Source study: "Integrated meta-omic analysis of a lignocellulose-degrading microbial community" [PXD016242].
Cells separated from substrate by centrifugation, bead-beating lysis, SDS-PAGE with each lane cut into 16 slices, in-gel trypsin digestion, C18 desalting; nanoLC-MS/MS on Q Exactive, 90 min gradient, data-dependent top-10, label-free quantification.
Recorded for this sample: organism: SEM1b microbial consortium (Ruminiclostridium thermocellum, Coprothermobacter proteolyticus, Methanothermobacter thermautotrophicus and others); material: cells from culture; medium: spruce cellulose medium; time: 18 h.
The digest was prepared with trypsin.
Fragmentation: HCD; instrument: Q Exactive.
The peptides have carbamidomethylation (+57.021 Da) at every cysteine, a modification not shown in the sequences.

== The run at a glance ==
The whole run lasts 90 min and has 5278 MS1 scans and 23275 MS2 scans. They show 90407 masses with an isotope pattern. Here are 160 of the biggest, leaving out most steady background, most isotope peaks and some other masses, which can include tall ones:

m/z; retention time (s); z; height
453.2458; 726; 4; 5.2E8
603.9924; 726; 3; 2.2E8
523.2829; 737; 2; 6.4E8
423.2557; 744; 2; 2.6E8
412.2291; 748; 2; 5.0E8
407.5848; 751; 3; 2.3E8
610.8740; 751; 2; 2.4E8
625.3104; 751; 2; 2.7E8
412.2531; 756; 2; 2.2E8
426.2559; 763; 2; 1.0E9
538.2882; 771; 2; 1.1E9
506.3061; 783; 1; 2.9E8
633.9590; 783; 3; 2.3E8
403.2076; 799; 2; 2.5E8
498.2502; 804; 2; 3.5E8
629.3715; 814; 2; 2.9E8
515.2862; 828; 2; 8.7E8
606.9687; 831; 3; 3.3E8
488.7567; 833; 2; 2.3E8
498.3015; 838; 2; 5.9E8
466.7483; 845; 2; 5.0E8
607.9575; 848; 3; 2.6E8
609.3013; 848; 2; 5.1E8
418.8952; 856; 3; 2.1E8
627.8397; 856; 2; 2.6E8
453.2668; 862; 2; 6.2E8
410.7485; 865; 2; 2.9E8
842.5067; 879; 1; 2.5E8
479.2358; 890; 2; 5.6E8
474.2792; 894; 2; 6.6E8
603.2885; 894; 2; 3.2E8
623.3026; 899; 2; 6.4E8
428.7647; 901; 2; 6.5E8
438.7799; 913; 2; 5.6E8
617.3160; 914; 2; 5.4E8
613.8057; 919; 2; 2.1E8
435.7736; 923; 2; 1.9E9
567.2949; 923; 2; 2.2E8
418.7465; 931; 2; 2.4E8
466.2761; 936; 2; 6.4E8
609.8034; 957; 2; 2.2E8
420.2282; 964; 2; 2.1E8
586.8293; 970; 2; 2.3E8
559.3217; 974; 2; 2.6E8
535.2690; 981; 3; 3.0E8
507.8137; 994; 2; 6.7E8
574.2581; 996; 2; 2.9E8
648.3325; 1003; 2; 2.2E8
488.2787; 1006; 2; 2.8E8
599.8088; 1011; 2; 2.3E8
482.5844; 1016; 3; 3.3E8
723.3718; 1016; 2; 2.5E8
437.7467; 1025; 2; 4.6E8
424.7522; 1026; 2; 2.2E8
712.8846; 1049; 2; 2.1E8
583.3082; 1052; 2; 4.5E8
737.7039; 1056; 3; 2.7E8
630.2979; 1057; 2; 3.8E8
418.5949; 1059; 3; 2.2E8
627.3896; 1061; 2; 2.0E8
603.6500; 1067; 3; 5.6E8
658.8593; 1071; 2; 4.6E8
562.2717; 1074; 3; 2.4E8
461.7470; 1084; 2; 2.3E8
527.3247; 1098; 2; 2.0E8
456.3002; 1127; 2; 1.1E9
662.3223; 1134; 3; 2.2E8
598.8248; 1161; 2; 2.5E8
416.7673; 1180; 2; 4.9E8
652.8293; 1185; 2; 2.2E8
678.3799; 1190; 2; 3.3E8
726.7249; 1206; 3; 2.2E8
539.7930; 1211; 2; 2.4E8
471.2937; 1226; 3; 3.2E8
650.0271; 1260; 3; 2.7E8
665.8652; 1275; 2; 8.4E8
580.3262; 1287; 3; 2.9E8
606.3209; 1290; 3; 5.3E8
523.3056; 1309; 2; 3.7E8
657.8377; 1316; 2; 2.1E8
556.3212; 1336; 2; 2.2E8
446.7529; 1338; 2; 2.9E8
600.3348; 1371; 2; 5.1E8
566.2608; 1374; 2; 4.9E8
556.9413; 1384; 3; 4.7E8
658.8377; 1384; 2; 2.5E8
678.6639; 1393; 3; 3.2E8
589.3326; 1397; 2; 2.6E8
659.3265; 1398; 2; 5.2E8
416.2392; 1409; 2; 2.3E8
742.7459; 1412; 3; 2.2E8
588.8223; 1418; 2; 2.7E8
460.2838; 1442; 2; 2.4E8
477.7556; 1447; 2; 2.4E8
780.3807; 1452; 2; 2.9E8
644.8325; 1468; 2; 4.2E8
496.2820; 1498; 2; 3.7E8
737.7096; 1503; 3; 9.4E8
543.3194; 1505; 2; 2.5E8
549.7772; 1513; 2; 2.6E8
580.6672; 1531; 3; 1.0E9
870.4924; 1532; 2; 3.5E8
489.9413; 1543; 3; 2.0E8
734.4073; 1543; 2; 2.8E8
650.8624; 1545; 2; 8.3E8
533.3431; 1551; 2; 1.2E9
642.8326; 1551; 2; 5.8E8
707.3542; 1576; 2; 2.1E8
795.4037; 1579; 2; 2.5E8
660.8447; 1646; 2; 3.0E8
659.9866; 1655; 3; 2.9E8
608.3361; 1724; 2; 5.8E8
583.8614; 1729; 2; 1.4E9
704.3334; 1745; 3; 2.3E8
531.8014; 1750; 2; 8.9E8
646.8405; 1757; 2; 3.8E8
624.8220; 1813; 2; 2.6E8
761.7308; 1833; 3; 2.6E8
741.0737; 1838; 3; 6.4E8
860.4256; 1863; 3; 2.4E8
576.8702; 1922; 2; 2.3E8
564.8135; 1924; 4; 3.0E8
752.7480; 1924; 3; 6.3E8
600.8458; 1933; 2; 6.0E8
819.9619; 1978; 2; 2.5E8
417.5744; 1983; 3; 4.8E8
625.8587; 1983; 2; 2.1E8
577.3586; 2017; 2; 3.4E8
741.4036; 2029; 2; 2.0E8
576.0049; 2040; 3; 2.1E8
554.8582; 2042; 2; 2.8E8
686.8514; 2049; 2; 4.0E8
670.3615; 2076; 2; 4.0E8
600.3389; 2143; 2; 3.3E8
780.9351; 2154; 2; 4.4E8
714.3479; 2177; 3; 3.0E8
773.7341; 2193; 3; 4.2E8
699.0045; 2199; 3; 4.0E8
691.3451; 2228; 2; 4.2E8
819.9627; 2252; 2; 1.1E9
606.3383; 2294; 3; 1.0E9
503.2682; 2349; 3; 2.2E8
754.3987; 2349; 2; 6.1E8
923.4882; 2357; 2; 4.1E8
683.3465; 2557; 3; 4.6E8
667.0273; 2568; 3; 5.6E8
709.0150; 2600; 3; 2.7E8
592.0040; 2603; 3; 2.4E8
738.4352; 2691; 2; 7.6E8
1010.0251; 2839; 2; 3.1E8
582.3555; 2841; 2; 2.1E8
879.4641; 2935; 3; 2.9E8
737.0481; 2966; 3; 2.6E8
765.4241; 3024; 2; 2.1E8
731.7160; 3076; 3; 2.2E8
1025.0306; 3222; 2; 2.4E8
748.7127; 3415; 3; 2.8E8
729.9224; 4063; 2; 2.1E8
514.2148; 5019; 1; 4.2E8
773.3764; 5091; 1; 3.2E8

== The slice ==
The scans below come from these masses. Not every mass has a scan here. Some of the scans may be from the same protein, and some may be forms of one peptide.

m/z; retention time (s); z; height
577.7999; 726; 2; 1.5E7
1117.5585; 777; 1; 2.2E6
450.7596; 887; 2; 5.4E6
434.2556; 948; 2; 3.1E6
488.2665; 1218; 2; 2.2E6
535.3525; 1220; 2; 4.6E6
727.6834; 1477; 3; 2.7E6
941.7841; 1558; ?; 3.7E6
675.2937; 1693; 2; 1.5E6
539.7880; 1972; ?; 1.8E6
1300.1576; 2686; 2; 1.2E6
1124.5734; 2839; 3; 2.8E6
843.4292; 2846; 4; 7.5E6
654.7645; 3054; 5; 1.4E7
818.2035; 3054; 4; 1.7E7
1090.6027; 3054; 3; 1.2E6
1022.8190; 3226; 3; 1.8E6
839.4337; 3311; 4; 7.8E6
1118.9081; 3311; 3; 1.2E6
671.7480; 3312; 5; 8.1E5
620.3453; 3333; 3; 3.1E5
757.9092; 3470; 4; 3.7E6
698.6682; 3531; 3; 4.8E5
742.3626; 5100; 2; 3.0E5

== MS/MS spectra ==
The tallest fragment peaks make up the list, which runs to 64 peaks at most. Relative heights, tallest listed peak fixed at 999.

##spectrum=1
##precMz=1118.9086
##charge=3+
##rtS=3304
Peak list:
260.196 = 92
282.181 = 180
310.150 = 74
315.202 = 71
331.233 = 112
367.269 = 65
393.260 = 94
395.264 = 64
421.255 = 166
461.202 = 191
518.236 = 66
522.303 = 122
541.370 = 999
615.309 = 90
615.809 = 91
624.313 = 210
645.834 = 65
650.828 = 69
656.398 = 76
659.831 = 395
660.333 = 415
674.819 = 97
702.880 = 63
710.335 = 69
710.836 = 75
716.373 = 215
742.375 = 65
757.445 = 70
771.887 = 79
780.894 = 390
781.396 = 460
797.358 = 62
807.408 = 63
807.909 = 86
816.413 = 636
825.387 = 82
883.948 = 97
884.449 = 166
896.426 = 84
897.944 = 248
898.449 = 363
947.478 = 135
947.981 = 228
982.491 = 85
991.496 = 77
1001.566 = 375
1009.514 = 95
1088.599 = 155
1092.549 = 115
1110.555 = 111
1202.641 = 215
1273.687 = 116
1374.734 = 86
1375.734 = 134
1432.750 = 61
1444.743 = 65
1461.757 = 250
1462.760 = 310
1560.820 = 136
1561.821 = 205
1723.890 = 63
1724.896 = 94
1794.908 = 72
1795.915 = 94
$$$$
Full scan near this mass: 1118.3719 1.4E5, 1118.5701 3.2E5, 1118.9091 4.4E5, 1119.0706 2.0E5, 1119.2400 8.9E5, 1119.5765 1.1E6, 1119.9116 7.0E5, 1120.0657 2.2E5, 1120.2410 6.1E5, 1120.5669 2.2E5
Candidate sequences:
#1 LVAHTGMDALTHAIEAYVSTANSPFTDPLAIK - 99%
Interpreted peaks:
y2: 260.20
y3: 331.23
y5: 541.37
y6: 656.40
y7: 757.45
y9: 1001.57
y10: 1088.60
y11: 1202.64
y12: 1273.69
y13: 1374.73
y14: 1461.76
y15: 1560.82
y16: 1723.89
b4: 421.26
b5: 522.30
b8: 825.39
b9: 896.43
b10: 1009.51
b11: 1110.56
b12++: 624.31
b13++: 659.83
b14++: 716.37
b15++: 780.89
b16++: 816.41
b17++: 897.94
b18++: 947.48
b10-H2O: 991.50
b11-H2O: 1092.55
b12-H2O++: 615.31
b13-H2O++: 650.83
b15-H2O++: 771.89
b16-H2O++: 807.41
a4: 393.26
int. PLA: 282.18
int. AHT: 310.15
int. PLAI: 395.26
int. PFTD: 461.20
b12-H2O++ 13C: 615.81
b13++ 13C: 660.33
b15++ 13C: 781.40
b16-H2O++ 13C: 807.91
b17++ 13C: 898.45
b18++ 13C: 947.98
y13 13C: 1375.73
y14 13C: 1462.76
y15 13C: 1561.82
y16 13C: 1724.90

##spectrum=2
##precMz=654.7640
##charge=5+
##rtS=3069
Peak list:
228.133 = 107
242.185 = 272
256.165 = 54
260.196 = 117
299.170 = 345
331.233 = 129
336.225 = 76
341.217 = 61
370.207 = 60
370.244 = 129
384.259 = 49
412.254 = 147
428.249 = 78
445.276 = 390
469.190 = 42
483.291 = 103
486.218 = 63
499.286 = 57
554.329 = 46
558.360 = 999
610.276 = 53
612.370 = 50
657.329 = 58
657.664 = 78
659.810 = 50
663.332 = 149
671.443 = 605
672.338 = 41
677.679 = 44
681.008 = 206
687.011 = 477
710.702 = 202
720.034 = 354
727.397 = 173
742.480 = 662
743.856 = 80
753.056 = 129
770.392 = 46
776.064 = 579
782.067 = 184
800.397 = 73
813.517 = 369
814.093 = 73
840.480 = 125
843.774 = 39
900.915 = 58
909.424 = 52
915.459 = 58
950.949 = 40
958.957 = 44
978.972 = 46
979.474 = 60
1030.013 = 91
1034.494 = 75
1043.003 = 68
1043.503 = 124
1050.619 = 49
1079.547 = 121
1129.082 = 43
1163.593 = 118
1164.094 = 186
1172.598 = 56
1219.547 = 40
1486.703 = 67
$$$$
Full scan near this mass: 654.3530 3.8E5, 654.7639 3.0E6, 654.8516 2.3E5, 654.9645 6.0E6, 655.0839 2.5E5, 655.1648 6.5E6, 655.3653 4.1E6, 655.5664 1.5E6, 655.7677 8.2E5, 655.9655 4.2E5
Candidate sequences:
#1 LKQELDIPVFHDDQ(+0.98)HGTAVVVLAAIINALK with an M+1 precursor - 60%
#2 LKQELDIPVFHDDQHGTAVVVLAAIINALK with an M+2 precursor - 30%
Interpreted peaks, assuming the first:
y2: 260.20
y3: 331.23
y4: 445.28
y5: 558.36
y6: 671.44
y6++: 336.23
y7: 742.48
y8: 813.52
b2: 242.19
b3: 370.24
b4: 499.29
b5: 612.37
b6: 727.40
b7: 840.48
y4-NH3: 428.25
b17-H2O++: 978.97
b17-NH3++: 979.47
b21-NH3++: 1163.59
int. IN: 228.13
int. LAA: 256.17
int. INA: 299.17
int. IIN: 341.22
int. AIIN: 412.25
int. QELD: 486.22
b21-NH3++ 13C: 1164.09

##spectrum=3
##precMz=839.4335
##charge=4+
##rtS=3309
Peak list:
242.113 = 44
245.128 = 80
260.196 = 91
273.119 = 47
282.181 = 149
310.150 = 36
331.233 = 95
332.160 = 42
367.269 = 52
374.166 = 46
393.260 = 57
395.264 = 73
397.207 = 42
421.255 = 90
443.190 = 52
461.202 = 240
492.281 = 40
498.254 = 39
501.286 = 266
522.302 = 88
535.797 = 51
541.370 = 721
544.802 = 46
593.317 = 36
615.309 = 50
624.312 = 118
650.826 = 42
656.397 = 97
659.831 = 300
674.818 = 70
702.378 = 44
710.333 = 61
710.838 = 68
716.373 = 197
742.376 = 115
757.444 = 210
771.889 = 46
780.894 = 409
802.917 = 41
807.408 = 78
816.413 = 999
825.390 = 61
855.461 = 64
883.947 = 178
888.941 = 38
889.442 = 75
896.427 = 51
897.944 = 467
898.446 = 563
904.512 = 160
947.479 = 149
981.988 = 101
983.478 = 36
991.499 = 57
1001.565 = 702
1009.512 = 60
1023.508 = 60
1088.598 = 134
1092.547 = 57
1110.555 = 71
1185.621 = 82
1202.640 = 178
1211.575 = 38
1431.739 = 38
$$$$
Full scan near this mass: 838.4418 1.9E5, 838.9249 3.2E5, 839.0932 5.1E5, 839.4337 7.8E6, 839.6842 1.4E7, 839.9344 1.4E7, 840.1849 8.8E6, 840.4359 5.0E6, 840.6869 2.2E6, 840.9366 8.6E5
The same neutral mass as scan 1, in a different charge state and at about the same time. The peaks in common include scan 1's y2, y3, y5, y6, y7, y9, y10 and y11.
Candidate sequences:
#1 LVAHTGMDALTHAIEAYVSTANSPFTDPLAIK - 99%
Interpreted peaks:
y2: 260.20
y3: 331.23
y5: 541.37
y6: 656.40
y7: 757.44
y8: 904.51
y9: 1001.57
y9++: 501.29
y10: 1088.60
y10++: 544.80
y11: 1202.64
b4: 421.26
b5: 522.30
b8: 825.39
b9: 896.43
b10: 1009.51
b11: 1110.56
b12++: 624.31
b13++: 659.83
b14: 1431.74
b14++: 716.37
b15++: 780.89
b16++: 816.41
b17++: 897.94
b18++: 947.48
y9-H2O++: 492.28
y10-H2O++: 535.80
y11-NH3: 1185.62
b10-H2O: 991.50
b11-H2O: 1092.55
b12-H2O++: 615.31
b13-H2O++: 650.83
b15-H2O++: 771.89
b16-H2O++: 807.41
b17-H2O++: 888.94
b19-H2O++: 981.99
a4: 393.26
int. PF: 245.13
int. ANS: 273.12
int. PLA: 282.18
int. AHT: 310.15
int. SPF: 332.16
int. STAN: 374.17
int. PLAI: 395.26
int. DPLA: 397.21
int. PFTD: 461.20
b17-H2O++ 13C: 889.44
b17++ 13C: 898.45

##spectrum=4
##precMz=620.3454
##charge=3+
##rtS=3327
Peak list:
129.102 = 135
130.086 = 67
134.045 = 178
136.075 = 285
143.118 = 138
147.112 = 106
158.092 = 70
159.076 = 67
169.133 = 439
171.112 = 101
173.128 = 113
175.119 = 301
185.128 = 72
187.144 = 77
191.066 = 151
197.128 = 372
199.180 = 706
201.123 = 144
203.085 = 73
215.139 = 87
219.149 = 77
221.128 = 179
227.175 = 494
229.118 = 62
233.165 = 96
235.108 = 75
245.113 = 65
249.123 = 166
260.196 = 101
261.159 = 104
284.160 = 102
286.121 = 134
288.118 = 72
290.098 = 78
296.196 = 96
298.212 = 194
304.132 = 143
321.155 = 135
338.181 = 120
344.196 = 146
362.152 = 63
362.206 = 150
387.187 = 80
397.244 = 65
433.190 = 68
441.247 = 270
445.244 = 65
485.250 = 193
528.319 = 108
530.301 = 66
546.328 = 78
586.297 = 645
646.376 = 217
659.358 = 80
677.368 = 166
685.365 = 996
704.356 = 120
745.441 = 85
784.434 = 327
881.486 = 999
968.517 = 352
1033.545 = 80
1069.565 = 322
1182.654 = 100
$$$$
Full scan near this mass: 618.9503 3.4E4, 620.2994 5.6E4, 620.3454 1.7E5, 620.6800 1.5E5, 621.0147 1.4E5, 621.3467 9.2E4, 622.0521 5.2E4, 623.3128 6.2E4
Candidate sequences:
#1 LLAMTFLTSPVVTFYR - 99%
Interpreted peaks:
y1: 175.12
y2: 338.18
y3: 485.25
y4: 586.30
y5: 685.37
y6: 784.43
y7: 881.49
y7++: 441.25
y8: 968.52
y9: 1069.57
y10: 1182.65
b2: 227.18
b3: 298.21
b5: 530.30
b6: 677.37
y1-NH3: 158.09
y2-NH3: 321.16
b6-H2O: 659.36
a2: 199.18
int. PV-CO: 169.13
int. VT-CO: 173.13
int. LA: 185.13
int. LT-CO: 187.14
int. PV: 197.13
int. VT: 201.12
int. AM: 203.09
int. LT: 215.14
int. TF-CO: 221.13
int. FL-CO: 233.17
int. TF: 249.12
int. FL: 261.16
int. SPV: 284.16
int. AMT-H2O: 286.12
int. PVV: 296.20
int. AMT: 304.13
int. TFL-H2O: 344.20
int. TFL: 362.21
int. PVVT: 397.24
immonium Y: 136.08

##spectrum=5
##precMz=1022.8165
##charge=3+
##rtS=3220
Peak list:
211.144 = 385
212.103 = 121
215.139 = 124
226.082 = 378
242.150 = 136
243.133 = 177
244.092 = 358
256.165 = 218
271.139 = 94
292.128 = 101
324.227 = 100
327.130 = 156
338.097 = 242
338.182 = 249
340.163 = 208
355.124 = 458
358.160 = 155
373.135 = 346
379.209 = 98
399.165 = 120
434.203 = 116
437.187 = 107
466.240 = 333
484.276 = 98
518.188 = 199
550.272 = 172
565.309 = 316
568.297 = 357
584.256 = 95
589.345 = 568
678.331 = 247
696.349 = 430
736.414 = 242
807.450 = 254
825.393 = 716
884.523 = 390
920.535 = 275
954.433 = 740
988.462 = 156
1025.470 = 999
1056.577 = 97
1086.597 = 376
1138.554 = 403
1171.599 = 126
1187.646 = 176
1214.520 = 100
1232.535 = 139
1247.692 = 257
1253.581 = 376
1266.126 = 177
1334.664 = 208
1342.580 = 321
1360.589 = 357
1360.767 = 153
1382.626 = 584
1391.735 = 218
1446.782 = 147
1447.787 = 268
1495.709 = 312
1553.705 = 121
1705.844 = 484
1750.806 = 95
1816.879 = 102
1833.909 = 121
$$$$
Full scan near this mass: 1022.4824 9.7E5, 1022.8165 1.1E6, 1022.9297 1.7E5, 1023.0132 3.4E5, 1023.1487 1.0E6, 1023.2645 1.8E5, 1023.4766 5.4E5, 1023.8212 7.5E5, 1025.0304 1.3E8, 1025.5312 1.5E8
Candidate sequences:
#1 ENEYFGNQHIQPLIEDLAEEMVQYR with an M+1 precursor - 99%
Interpreted peaks:
y2: 338.18
y3: 466.24
y4: 565.31
y5: 696.35
y6: 825.39
y7: 954.43
y8: 1025.47
y9: 1138.55
y10: 1253.58
y11: 1382.63
y12: 1495.71
y14: 1705.84
y15: 1833.91
b2: 244.09
b3: 373.14
b10: 1232.54
b11: 1360.59
y5-NH3++: 340.16
y15-NH3: 1816.88
b2-H2O: 226.08
b3-H2O: 355.12
b4-H2O: 518.19
b10-H2O: 1214.52
b11-H2O: 1342.58
b13-NH3: 1553.71
int. PL: 211.14
int. IE-CO: 215.14
int. IQ: 242.15
int. IE: 243.13
int. QY: 292.13
int. PLI: 324.23
int. IED: 358.16
int. QHI: 379.21
int. GNQH: 437.19
int. PLIED: 568.30

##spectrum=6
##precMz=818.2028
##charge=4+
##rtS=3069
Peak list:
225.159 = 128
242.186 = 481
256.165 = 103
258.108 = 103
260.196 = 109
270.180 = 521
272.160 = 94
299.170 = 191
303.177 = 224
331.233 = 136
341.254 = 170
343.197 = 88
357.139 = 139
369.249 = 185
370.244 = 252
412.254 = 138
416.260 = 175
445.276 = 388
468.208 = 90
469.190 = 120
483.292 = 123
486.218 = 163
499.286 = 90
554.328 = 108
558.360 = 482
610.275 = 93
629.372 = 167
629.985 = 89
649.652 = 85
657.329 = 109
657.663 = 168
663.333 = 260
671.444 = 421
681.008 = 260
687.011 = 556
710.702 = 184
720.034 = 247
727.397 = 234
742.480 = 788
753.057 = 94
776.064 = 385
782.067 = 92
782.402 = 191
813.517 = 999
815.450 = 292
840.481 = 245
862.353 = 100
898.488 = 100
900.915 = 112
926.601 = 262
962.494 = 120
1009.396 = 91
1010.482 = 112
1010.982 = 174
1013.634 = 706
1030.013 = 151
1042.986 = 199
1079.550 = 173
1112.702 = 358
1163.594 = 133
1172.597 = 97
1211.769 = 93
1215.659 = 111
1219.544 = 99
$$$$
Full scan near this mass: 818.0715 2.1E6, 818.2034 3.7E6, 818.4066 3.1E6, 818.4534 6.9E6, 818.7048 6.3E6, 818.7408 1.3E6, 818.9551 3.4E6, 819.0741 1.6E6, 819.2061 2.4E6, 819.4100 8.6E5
Candidate sequences:
#1 LKQELDIPVFHDDQ(+0.98)HGTAVVVLAAIINALK with an M+1 precursor - 60%
#2 LKQELDIPVFHDDQHGTAVVVLAAIINALK with an M+2 precursor - 30%
Interpreted peaks, assuming the first:
y2: 260.20
y3: 331.23
y4: 445.28
y5: 558.36
y6: 671.44
y7: 742.48
y8: 813.52
y9: 926.60
b2: 242.19
b3: 370.24
b4: 499.29
b6: 727.40
b7: 840.48
b2-NH3: 225.16
b21-NH3++: 1163.59
int. LAA: 256.17
int. AVV: 270.18
int. TAV: 272.16
int. INA: 299.17
int. AVVV: 369.25
int. AIIN: 412.25
int. QELD: 486.22

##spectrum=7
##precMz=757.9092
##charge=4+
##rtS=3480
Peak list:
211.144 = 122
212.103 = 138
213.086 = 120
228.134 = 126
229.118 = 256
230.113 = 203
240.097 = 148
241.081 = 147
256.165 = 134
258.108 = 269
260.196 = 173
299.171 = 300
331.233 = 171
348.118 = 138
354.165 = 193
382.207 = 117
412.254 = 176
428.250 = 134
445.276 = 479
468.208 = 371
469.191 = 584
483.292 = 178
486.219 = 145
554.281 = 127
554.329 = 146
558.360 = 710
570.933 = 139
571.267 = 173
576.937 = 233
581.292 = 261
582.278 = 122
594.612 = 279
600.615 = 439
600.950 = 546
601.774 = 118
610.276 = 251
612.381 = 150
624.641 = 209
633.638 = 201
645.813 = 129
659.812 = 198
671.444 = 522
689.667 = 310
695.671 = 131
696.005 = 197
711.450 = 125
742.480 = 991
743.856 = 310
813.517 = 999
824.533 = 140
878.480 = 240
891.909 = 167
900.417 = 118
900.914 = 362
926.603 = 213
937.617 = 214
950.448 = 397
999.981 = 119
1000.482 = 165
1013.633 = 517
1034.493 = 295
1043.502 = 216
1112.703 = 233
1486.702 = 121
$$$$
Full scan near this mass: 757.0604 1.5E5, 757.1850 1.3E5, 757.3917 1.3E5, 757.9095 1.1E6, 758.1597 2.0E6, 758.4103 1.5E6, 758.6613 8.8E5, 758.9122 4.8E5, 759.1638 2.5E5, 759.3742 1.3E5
Candidate sequences:
#1 QELDIPVFHDDQ(+0.98)HGTAVVVLAAIINALK with an M+1 precursor - 60%
#2 QELDIPVFHDDQHGTAVVVLAAIINALK with an M+2 precursor - 30%
Interpreted peaks, assuming the first:
y2: 260.20
y3: 331.23
y4: 445.28
y5: 558.36
y6: 671.44
y7: 742.48
y8: 813.52
y9: 926.60
b2: 258.11
b4: 486.22
y4-NH3: 428.25
b2-H2O: 240.10
b2-NH3: 241.08
b3-NH3: 354.17
b4-H2O: 468.21
b4-NH3: 469.19
b5-H2O: 581.29
b5-NH3: 582.28
a2: 230.11
int. IP: 211.14
int. IN: 228.13
int. LD: 229.12
int. LAA: 256.17
int. INA: 299.17
int. AIIN: 412.25

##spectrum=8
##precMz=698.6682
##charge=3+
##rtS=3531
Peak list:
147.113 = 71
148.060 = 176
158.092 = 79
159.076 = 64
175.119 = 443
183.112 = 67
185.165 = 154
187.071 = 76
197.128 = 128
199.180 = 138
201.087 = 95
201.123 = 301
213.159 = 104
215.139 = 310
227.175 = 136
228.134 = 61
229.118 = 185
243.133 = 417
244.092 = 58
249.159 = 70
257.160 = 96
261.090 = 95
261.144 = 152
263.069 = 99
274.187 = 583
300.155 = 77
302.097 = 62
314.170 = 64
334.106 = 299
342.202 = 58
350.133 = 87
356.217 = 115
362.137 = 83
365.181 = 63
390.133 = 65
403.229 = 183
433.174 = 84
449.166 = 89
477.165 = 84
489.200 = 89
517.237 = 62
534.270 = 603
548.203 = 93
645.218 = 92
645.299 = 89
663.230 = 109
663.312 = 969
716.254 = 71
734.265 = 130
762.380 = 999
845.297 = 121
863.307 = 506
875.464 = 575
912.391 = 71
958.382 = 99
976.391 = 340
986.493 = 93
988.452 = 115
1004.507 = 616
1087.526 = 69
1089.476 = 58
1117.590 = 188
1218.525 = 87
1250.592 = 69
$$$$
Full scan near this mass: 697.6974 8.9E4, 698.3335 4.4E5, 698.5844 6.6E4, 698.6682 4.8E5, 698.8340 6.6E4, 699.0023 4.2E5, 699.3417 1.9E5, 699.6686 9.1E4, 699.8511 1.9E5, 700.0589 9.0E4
Candidate sequences: no peptide assigned

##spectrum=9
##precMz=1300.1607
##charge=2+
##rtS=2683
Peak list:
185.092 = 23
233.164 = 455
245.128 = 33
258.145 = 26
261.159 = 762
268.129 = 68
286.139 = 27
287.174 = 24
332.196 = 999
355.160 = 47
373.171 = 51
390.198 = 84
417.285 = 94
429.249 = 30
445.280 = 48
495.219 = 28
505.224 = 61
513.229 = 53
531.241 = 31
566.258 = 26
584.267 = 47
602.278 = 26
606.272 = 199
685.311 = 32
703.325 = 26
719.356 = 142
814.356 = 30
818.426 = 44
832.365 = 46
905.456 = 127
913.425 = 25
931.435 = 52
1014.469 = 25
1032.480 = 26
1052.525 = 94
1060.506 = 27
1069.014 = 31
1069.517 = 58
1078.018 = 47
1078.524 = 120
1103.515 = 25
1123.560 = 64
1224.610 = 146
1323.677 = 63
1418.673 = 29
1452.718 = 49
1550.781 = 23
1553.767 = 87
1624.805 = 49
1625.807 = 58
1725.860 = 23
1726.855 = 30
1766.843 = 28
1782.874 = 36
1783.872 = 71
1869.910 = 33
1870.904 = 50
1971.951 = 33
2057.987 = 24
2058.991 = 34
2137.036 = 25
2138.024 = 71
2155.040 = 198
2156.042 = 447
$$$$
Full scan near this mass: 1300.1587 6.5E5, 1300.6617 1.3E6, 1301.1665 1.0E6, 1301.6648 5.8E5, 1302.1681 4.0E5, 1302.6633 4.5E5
Candidate sequences:
#1 FIAIPSTSGTATEVTAFSVITDNEK - 99%
Interpreted peaks:
y3: 390.20
y4: 505.22
y5: 606.27
y6: 719.36
y7: 818.43
y8: 905.46
y9: 1052.53
y10: 1123.56
y11: 1224.61
y12: 1323.68
y13: 1452.72
y14: 1553.77
y15: 1624.81
y16: 1725.86
y17: 1782.87
y18: 1869.91
y20: 2057.99
y21: 2155.04
y21++: 1078.02
b2: 261.16
b3: 332.20
b4: 445.28
y2-H2O: 258.15
y3-NH3: 373.17
y21-H2O: 2137.04
y21-NH3: 2138.02
y21-H2O++: 1069.01
y21-NH3++: 1069.52
a2: 233.16
a4: 417.29
int. PS: 185.09
int. PST-H2O: 268.13
int. PST: 286.14
int. PSTSGT: 531.24
y15 13C: 1625.81
y16 13C: 1726.86
y17 13C: 1783.87
y18 13C: 1870.90
y20 13C: 2058.99
y21 13C: 2156.04

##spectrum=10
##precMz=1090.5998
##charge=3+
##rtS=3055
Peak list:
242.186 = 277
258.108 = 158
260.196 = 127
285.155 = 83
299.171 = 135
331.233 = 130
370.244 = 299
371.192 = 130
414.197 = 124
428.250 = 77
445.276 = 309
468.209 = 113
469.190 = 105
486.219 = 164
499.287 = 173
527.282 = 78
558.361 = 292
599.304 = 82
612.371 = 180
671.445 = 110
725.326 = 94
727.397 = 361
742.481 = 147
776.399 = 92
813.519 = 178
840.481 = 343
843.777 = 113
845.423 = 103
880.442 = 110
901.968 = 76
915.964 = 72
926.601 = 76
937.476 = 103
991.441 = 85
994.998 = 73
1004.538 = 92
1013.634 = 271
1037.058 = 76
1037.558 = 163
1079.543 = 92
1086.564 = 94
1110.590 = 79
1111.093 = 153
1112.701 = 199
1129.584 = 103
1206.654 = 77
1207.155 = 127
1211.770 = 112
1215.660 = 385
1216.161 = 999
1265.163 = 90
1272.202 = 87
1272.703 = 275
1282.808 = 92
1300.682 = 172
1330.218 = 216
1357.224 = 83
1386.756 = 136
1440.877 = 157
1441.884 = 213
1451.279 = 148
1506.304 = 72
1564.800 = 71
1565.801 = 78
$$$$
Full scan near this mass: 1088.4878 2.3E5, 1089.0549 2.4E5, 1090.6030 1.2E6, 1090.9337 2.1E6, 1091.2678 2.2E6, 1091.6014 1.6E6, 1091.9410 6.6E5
Candidate sequences:
#1 LKQELDIPVFHDDQ(+0.98)HGTAVVVLAAIINALK with an M+1 precursor - 60%
#2 LKQELDIPVFHDDQHGTAVVVLAAIINALK with an M+2 precursor - 30%
Interpreted peaks, assuming the first:
y2: 260.20
y3: 331.23
y4: 445.28
y5: 558.36
y6: 671.45
y7: 742.48
y8: 813.52
y9: 926.60
b2: 242.19
b3: 370.24
b4: 499.29
b5: 612.37
b6: 727.40
b7: 840.48
y4-NH3: 428.25
y23-NH3++: 1206.65
int. INA: 299.17
int. QEL: 371.19
int. QELD: 486.22
y23-NH3++ 13C: 1207.16

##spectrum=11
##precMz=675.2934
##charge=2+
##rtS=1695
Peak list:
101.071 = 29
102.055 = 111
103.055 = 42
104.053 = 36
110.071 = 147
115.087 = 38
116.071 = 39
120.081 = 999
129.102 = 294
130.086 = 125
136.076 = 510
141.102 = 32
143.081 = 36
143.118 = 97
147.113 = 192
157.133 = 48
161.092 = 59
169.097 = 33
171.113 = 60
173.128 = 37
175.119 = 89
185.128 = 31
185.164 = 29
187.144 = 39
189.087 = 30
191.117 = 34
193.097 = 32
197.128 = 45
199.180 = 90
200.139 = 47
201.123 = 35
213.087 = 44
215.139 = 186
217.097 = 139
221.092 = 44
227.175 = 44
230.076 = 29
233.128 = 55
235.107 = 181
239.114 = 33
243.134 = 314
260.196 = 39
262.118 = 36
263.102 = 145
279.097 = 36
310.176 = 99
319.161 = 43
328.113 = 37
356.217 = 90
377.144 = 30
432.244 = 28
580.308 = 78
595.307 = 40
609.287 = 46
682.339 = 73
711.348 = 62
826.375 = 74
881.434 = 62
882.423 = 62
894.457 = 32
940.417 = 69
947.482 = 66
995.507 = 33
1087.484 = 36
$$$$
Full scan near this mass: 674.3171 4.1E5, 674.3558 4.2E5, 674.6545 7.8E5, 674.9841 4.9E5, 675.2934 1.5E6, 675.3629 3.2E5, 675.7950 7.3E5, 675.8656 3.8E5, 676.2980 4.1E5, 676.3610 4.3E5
Candidate sequences:
#1 FDFNDMGNVYK - 99%
Interpreted peaks:
y1: 147.11
y2: 310.18
y5: 580.31
y6: 711.35
y7: 826.38
y8: 940.42
y9: 1087.48
b2: 263.10
y1-H2O: 129.10
y1-NH3: 130.09
a2: 235.11
int. ND: 230.08
int. FN: 262.12
int. DFN: 377.14
immonium M: 104.05
immonium F: 120.08
immonium Y: 136.08

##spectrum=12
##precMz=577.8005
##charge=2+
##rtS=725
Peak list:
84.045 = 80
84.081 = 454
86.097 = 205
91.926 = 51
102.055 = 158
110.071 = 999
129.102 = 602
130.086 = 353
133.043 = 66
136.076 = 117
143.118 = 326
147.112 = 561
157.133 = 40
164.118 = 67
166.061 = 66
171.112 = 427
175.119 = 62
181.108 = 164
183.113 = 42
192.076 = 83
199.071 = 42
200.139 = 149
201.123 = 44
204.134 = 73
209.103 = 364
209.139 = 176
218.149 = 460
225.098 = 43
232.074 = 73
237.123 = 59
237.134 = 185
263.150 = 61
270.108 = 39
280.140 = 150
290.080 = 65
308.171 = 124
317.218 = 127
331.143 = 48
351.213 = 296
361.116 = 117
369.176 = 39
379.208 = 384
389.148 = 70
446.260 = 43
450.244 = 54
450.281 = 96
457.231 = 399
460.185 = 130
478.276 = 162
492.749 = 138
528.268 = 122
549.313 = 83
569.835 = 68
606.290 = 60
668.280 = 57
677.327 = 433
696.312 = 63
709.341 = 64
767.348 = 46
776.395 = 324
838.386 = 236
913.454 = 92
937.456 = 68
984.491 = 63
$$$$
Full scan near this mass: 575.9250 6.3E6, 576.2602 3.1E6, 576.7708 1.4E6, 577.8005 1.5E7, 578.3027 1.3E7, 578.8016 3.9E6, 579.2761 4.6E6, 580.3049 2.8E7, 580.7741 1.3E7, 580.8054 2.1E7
Candidate sequences:
#1 VAAHVACEVAK - 99%
Interpreted peaks:
y1: 147.11
y2: 218.15
y3: 317.22
y4: 446.26
y5: 606.29
y6: 677.33
y7: 776.40
y8: 913.45
y8++: 457.23
y9: 984.49
y9++: 492.75
y10++: 528.27
b2: 171.11
b4: 379.21
b5: 478.28
b6: 549.31
b7: 709.34
b8: 838.39
b9: 937.46
y1-H2O: 129.10
y1-NH3: 130.09
y2-H2O: 200.14
y2-NH3: 201.12
a2: 143.12
a4: 351.21
a5: 450.28
int. AH-CO: 181.11
int. AH: 209.10
int. HV-CO: 209.14
int. AC: 232.07
int. HV: 237.13
int. AAH: 280.14
int. CE: 290.08
int. AHV: 308.17
int. VAC: 331.14
int. ACE: 361.12
int. CEV: 389.15
int. VACE: 460.19
immonium E-H2O: 84.05
immonium K-NH3: 84.08
immonium E: 102.06
immonium H: 110.07
immonium C(cam): 133.04

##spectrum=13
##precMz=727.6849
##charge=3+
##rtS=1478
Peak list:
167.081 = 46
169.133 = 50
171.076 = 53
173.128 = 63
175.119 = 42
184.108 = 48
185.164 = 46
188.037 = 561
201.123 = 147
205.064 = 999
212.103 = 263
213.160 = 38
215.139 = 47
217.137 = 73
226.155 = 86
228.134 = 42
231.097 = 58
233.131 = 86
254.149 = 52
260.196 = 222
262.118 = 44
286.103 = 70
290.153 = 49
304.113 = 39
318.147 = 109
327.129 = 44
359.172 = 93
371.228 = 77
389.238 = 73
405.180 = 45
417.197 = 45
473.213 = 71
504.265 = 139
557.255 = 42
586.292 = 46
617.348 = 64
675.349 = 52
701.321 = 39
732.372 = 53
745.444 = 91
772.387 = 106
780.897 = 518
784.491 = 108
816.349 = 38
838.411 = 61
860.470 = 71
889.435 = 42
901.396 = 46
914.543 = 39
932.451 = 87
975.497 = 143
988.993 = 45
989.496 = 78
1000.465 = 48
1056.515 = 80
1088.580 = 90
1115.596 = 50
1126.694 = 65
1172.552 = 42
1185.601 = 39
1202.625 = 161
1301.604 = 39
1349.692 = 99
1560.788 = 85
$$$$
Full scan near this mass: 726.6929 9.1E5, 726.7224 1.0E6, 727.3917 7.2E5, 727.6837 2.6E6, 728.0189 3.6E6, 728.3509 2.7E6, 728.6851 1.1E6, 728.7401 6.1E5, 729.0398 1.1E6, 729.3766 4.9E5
Candidate sequences:
#1 GM(+15.99)ISTDPNFNLDDKIDEIK - 99%
Interpreted peaks:
y2: 260.20
y3: 389.24
y4: 504.27
y5: 617.35
y6: 745.44
y7: 860.47
y8: 975.50
y9: 1088.58
y10: 1202.63
y11: 1349.69
y11++: 675.35
y12++: 732.37
y13: 1560.79
y13++: 780.90
y14++: 838.41
y16++: 932.45
y17++: 988.99
b2: 205.06
b3: 318.15
b4: 405.18
y3-H2O: 371.23
y10-NH3: 1185.60
y13-NH3++: 772.39
b3-CH4SO: 254.15
b6-CH4SO: 557.26
a3: 290.15
int. IS-CO: 173.13
int. PN-CO: 184.11
int. IS: 201.12
int. PN: 212.10
int. NL: 228.13
int. NF: 262.12
int. STD-H2O: 286.10
int. STD: 304.11
int. DPN: 327.13
int. PNF: 359.17
int. ISTD: 417.20
int. PNFN: 473.21
int. PNFNLD: 701.32
y17++ 13C: 989.50

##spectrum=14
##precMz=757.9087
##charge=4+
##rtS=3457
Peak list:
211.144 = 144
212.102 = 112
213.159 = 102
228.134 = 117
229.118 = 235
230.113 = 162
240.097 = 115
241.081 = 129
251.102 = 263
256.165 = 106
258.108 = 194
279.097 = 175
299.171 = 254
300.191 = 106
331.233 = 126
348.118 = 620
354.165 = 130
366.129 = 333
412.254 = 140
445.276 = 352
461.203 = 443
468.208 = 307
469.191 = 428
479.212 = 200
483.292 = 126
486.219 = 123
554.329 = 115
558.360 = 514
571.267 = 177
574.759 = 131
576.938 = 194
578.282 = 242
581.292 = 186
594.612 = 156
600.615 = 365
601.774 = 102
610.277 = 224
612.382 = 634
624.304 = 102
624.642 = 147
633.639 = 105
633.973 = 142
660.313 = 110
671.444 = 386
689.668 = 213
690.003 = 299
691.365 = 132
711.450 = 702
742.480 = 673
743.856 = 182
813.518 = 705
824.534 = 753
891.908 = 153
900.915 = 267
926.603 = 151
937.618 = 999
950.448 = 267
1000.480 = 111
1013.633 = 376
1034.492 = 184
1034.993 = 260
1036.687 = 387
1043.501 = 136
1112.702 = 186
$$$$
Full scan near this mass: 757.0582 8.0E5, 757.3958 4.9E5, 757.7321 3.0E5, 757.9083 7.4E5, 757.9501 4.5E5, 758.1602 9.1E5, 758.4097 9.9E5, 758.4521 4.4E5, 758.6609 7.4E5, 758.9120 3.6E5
Candidate sequences:
#1 QELDIPVFHDDQ(+0.98)HGTAVVVLAAIINALK with an M+1 precursor - 60%
#2 QELDIPVFHDDQHGTAVVVLAAIINALK with an M+2 precursor - 30%
Interpreted peaks, assuming the first:
y3: 331.23
y4: 445.28
y5: 558.36
y6: 671.44
y7: 742.48
y8: 813.52
y9: 926.60
b2: 258.11
b4: 486.22
b2-H2O: 240.10
b2-NH3: 241.08
b3-NH3: 354.17
b4-H2O: 468.21
b4-NH3: 469.19
b5-H2O: 581.29
a2: 230.11
int. LAA: 256.17
int. INA: 299.17
int. AIIN: 412.25

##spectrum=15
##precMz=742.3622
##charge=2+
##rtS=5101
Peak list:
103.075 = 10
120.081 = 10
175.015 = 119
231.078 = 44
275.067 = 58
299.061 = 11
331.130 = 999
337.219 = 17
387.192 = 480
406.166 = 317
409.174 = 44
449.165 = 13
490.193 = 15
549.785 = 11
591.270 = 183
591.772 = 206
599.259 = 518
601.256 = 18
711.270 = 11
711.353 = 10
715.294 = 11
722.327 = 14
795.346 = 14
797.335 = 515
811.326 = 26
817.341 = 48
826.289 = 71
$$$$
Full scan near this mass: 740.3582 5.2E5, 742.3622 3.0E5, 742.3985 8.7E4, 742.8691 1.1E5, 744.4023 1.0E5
Candidate sequences: unknown

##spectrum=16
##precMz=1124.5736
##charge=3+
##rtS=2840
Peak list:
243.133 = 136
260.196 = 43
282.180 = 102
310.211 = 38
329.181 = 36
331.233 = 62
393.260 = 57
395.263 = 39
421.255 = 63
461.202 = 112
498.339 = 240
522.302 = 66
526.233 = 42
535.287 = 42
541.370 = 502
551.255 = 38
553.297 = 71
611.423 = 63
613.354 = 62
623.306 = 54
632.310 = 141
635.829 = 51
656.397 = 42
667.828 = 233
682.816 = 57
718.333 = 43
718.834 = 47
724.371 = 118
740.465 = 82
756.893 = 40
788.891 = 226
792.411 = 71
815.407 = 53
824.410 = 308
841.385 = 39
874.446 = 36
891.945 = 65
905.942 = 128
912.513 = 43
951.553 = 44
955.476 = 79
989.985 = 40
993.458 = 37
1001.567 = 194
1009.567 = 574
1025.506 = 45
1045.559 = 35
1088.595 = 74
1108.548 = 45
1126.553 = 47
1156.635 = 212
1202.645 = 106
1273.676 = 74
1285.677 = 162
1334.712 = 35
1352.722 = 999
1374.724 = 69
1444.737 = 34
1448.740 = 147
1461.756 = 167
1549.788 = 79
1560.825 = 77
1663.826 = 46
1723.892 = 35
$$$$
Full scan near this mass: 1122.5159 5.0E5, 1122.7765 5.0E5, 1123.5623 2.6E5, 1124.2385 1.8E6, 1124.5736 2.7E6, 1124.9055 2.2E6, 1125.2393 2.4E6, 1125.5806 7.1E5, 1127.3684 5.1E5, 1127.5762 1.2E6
Candidate sequences:
#1 LVAHTGM(+15.99)DALTHAIEAYVSTANSPFTDPLAIK with an M+1 precursor - 99%
Interpreted peaks:
y2: 260.20
y3: 331.23
y5: 541.37
y6: 656.40
y9: 1001.57
y10: 1088.60
y11: 1202.65
y12: 1273.68
y13: 1374.72
y14: 1461.76
y15: 1560.83
y16: 1723.89
b4: 421.26
b5: 522.30
b8: 841.39
b10: 1025.51
b11: 1126.55
b12++: 632.31
b13++: 667.83
b14++: 724.37
b15++: 788.89
b16++: 824.41
b17++: 905.94
b18++: 955.48
y14-NH3: 1444.74
b11-H2O: 1108.55
b12-H2O++: 623.31
b16-H2O++: 815.41
b19-H2O++: 989.99
a4: 393.26
int. IE: 243.13
int. PLA: 282.18
int. PLAI: 395.26
int. PFTD: 461.20

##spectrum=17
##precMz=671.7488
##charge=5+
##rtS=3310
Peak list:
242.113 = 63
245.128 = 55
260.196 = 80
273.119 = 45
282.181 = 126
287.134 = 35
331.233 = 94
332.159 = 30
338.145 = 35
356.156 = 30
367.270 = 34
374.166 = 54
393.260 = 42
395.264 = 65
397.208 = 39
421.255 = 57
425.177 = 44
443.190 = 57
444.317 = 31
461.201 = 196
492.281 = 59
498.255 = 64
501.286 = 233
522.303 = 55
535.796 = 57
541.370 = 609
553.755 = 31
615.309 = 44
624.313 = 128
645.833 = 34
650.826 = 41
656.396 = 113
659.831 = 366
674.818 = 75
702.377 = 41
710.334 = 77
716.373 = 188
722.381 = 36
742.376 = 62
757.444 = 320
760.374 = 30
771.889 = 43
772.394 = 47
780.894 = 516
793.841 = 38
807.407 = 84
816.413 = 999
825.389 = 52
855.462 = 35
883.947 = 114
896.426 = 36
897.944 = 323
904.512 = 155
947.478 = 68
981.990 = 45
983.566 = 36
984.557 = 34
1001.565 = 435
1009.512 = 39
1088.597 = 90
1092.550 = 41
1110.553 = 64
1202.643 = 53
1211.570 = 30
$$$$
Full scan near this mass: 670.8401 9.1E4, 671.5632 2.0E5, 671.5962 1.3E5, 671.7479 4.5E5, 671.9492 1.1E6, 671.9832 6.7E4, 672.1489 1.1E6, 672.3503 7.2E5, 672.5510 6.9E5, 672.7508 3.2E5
Same neutral mass as scan 3, at another charge and at about the same time. Shared peaks include scan 3's y5, y6, y7, y8, y9, y9++, y10 and y11.
Candidate sequences:
#1 LVAHTGMDALTHAIEAYVSTANSPFTDPLAIK - 99%
Interpreted peaks:
y2: 260.20
y3: 331.23
y4: 444.32
y5: 541.37
y6: 656.40
y7: 757.44
y8: 904.51
y9: 1001.57
y9++: 501.29
y10: 1088.60
y11: 1202.64
b4: 421.26
b5: 522.30
b8: 825.39
b9: 896.43
b10: 1009.51
b11: 1110.55
b12++: 624.31
b13++: 659.83
b14++: 716.37
b15++: 780.89
b16++: 816.41
b17++: 897.94
b18++: 947.48
y9-H2O++: 492.28
y10-H2O++: 535.80
y14-H2O++: 722.38
b11-H2O: 1092.55
b12-H2O++: 615.31
b13-H2O++: 650.83
b15-H2O++: 771.89
b16-H2O++: 807.41
b19-H2O++: 981.99
a4: 393.26
int. PF: 245.13
int. ANS: 273.12
int. PLA: 282.18
int. TAN: 287.13
int. SPF: 332.16
int. STAN: 374.17
int. PLAI: 395.26
int. DPLA: 397.21
int. PFTD: 461.20
b15-H2O++ 13C: 772.39

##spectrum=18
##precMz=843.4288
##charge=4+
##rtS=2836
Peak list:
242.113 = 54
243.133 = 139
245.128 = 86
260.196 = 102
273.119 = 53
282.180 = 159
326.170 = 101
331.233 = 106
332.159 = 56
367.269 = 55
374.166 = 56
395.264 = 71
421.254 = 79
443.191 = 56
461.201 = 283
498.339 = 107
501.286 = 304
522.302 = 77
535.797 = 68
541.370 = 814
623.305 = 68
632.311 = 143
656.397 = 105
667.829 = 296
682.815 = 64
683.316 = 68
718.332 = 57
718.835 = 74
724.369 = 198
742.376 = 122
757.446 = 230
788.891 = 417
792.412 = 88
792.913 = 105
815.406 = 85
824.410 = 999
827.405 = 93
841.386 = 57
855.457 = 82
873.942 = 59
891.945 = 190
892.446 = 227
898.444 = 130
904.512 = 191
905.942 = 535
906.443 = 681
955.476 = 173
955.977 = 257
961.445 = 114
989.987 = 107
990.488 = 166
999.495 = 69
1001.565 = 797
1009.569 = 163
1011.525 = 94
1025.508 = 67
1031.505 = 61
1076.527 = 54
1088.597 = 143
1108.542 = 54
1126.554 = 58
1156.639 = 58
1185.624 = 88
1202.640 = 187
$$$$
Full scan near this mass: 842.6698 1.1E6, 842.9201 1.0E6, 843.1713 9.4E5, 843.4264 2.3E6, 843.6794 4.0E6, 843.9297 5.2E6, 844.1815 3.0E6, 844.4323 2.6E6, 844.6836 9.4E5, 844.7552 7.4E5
Compared with scan 17, the neutral mass is about 15.98 Da heavier. Recurring here: scan 17's y5, y6, y7, y8, y9, y9++, y10 and y11. Shifted by that mass, divided by the ion's charge: that scan's b8 to 841.39, b10 to 1025.51, b11 to 1126.55, b12++ to 632.31, b13++ to 667.83.
Candidate sequences:
#1 LVAHTGM(+15.99)DALTHAIEAYVSTANSPFTDPLAIK - 99%
Interpreted peaks:
y2: 260.20
y3: 331.23
y5: 541.37
y6: 656.40
y7: 757.45
y8: 904.51
y9: 1001.57
y9++: 501.29
y10: 1088.60
y11: 1202.64
b4: 421.25
b5: 522.30
b8: 841.39
b10: 1025.51
b11: 1126.55
b12++: 632.31
b13++: 667.83
b14++: 724.37
b15++: 788.89
b16++: 824.41
b17++: 905.94
b18++: 955.48
y10-H2O++: 535.80
b11-H2O: 1108.54
b12-H2O++: 623.31
b16-H2O++: 815.41
b19-H2O++: 989.99
int. IE: 243.13
int. PF: 245.13
int. ANS: 273.12
int. PLA: 282.18
int. DPL: 326.17
int. SPF: 332.16
int. STAN: 374.17
int. PLAI: 395.26
int. PFTD: 461.20
b17++ 13C: 906.44
b18++ 13C: 955.98
b19-H2O++ 13C: 990.49

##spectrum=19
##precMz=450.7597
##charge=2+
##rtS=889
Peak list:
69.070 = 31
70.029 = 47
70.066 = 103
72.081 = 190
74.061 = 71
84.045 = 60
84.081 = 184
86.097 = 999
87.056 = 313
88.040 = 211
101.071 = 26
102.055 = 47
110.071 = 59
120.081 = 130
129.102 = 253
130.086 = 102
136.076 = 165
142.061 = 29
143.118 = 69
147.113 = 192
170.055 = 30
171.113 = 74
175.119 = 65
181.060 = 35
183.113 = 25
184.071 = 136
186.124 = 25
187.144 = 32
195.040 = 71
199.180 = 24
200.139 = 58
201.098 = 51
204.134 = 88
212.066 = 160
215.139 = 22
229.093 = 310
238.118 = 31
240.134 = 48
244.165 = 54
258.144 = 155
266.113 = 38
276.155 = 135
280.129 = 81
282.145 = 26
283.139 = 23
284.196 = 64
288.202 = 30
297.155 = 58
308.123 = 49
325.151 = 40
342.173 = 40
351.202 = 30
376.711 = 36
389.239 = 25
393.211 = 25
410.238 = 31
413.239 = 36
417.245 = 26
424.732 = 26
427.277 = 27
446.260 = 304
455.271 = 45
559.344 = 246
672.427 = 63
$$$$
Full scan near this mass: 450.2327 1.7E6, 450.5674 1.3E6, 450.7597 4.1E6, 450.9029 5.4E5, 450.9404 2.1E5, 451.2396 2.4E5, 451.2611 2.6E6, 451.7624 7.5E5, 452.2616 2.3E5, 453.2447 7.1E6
Candidate sequences:
#1 NNIIGIEK - 99%
Interpreted peaks:
y1: 147.11
y2: 276.16
y3: 389.24
y4: 446.26
y5: 559.34
y6: 672.43
b2: 229.09
b3: 342.17
y1-H2O: 129.10
y1-NH3: 130.09
y2-H2O: 258.14
b2-NH3: 212.07
b3-NH3: 325.15
a1: 87.06
a2: 201.10
int. IG-CO: 143.12
int. IG: 171.11
int. IIG: 284.20
int. IGIE: 413.24
immonium E-H2O: 84.05
immonium K-NH3: 84.08
immonium L/I: 86.10
immonium E: 102.06

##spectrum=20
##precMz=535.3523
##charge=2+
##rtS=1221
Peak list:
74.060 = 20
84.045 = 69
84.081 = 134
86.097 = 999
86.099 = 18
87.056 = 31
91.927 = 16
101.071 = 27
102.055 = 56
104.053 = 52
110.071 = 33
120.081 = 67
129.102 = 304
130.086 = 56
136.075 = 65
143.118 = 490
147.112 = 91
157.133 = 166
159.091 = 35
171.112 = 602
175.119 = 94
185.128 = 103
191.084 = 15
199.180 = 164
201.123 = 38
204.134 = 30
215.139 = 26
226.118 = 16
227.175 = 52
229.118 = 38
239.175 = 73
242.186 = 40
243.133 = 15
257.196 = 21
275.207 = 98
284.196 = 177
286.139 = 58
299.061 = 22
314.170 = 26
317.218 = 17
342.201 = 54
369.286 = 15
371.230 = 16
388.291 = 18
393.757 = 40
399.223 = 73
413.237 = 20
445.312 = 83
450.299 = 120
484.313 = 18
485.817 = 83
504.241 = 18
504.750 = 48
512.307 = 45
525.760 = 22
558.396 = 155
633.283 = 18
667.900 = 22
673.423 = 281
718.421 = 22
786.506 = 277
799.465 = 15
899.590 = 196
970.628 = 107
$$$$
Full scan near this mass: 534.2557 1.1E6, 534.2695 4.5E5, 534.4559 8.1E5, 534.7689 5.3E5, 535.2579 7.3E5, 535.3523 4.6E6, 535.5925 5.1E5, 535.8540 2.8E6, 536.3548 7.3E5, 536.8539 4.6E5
Candidate sequences:
#1 VALIDLGLKK - 99%
Interpreted peaks:
y1: 147.11
y2: 275.21
y3: 388.29
y4: 445.31
y5: 558.40
y6: 673.42
y7: 786.51
y7++: 393.76
y8: 899.59
y8++: 450.30
y9: 970.63
y9++: 485.82
b2: 171.11
b3: 284.20
b5: 512.31
y1-H2O: 129.10
y1-NH3: 130.09
y2-H2O: 257.20
a2: 143.12
a5: 484.31
int. AL-CO: 157.13
int. AL: 185.13
int. LI-CO: 199.18
int. ID-CO: 201.12
int. LI: 227.18
int. ID: 229.12
int. LK: 242.19
int. DLG: 286.14
int. LID: 342.20
int. IDLG: 399.22
int. ALID: 413.24
immonium K-NH3: 84.08
immonium L/I: 86.10

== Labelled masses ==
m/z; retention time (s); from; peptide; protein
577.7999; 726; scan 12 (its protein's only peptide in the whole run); VAAHVACEVAK; ytsJ (rests on one peptide)
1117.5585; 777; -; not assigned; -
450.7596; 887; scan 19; NNIIGIEK; carA
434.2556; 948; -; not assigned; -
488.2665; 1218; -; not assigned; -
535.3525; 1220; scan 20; VALIDLGLKK; carA
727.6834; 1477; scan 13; GM(+15.99)ISTDPNFNLDDKIDEIK; carA
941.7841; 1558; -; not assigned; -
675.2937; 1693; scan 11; FDFNDMGNVYK; Extracellular solute-binding protein family 1 (A3DGU6)
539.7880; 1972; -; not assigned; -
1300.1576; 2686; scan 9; FIAIPSTSGTATEVTAFSVITDNEK; Alcohol dehydrogenase, class IV (A0A1H3C944)
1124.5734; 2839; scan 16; LVAHTGM(+15.99)DALTHAIEAYVSTANSPFTDPLAIK with an M+1 precursor; Alcohol dehydrogenase, class IV (A0A1H3C944)
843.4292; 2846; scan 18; LVAHTGM(+15.99)DALTHAIEAYVSTANSPFTDPLAIK; Alcohol dehydrogenase, class IV (A0A1H3C944)
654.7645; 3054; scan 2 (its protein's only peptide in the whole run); LKQELDIPVFHDDQ(+0.98)HGTAVVVLAAIINALK with an M+1 precursor (uncertain); ytsJ (rests on one peptide)
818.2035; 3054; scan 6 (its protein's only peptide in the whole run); LKQELDIPVFHDDQ(+0.98)HGTAVVVLAAIINALK with an M+1 precursor (uncertain); ytsJ (rests on one peptide)
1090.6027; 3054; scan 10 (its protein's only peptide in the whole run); LKQELDIPVFHDDQ(+0.98)HGTAVVVLAAIINALK with an M+1 precursor (uncertain); ytsJ (rests on one peptide)
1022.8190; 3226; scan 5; ENEYFGNQHIQPLIEDLAEEMVQYR with an M+1 precursor; Extracellular solute-binding protein family 1 (A3DGU6)
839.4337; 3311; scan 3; LVAHTGMDALTHAIEAYVSTANSPFTDPLAIK; Alcohol dehydrogenase, class IV (A0A1H3C944)
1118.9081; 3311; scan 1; LVAHTGMDALTHAIEAYVSTANSPFTDPLAIK; Alcohol dehydrogenase, class IV (A0A1H3C944)
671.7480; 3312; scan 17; LVAHTGMDALTHAIEAYVSTANSPFTDPLAIK; Alcohol dehydrogenase, class IV (A0A1H3C944)
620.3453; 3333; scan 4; LLAMTFLTSPVVTFYR; Extracellular solute-binding protein family 1 (A3DGU6)
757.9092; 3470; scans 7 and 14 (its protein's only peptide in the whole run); QELDIPVFHDDQ(+0.98)HGTAVVVLAAIINALK with an M+1 precursor (uncertain); ytsJ (rests on one peptide)
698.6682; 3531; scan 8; not assigned; -
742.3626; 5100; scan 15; not assigned; -

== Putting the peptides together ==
- Scans 1, 3, 9, 16, 17 and 18: 2 peptides of Alcohol dehydrogenase, class IV (SAMN05660923_02423, A0A1H3C944, Tepidimicrobium xylanilyticum). These scans cover residues 130-154 and 184-215 of its 389 residues.
- Scans 2, 6, 7, 10, 12 and 14: 3 peptides of NADP-dependent malic enzyme (Conversion of malate into pyruvate) (ytsJ, F4LVC1, Tepidanaerobacter acetatoxydans). These scans cover residues 147-176 and 370-380 of its 404 residues.
- Scans 4, 5 and 11: 3 peptides of Extracellular solute-binding protein family 1 (Cthe_1957, A3DGU6, Acetivibrio thermocellus). These scans cover residues 83-93, 154-169 and 366-390 of its 446 residues.
- Scans 13, 19 and 20: 3 peptides of Carbamoyl phosphate synthase small chain (carA, A3DE05, Acetivibrio thermocellus). These scans cover residues 103-110, 128-146 and 172-181 of its 357 residues.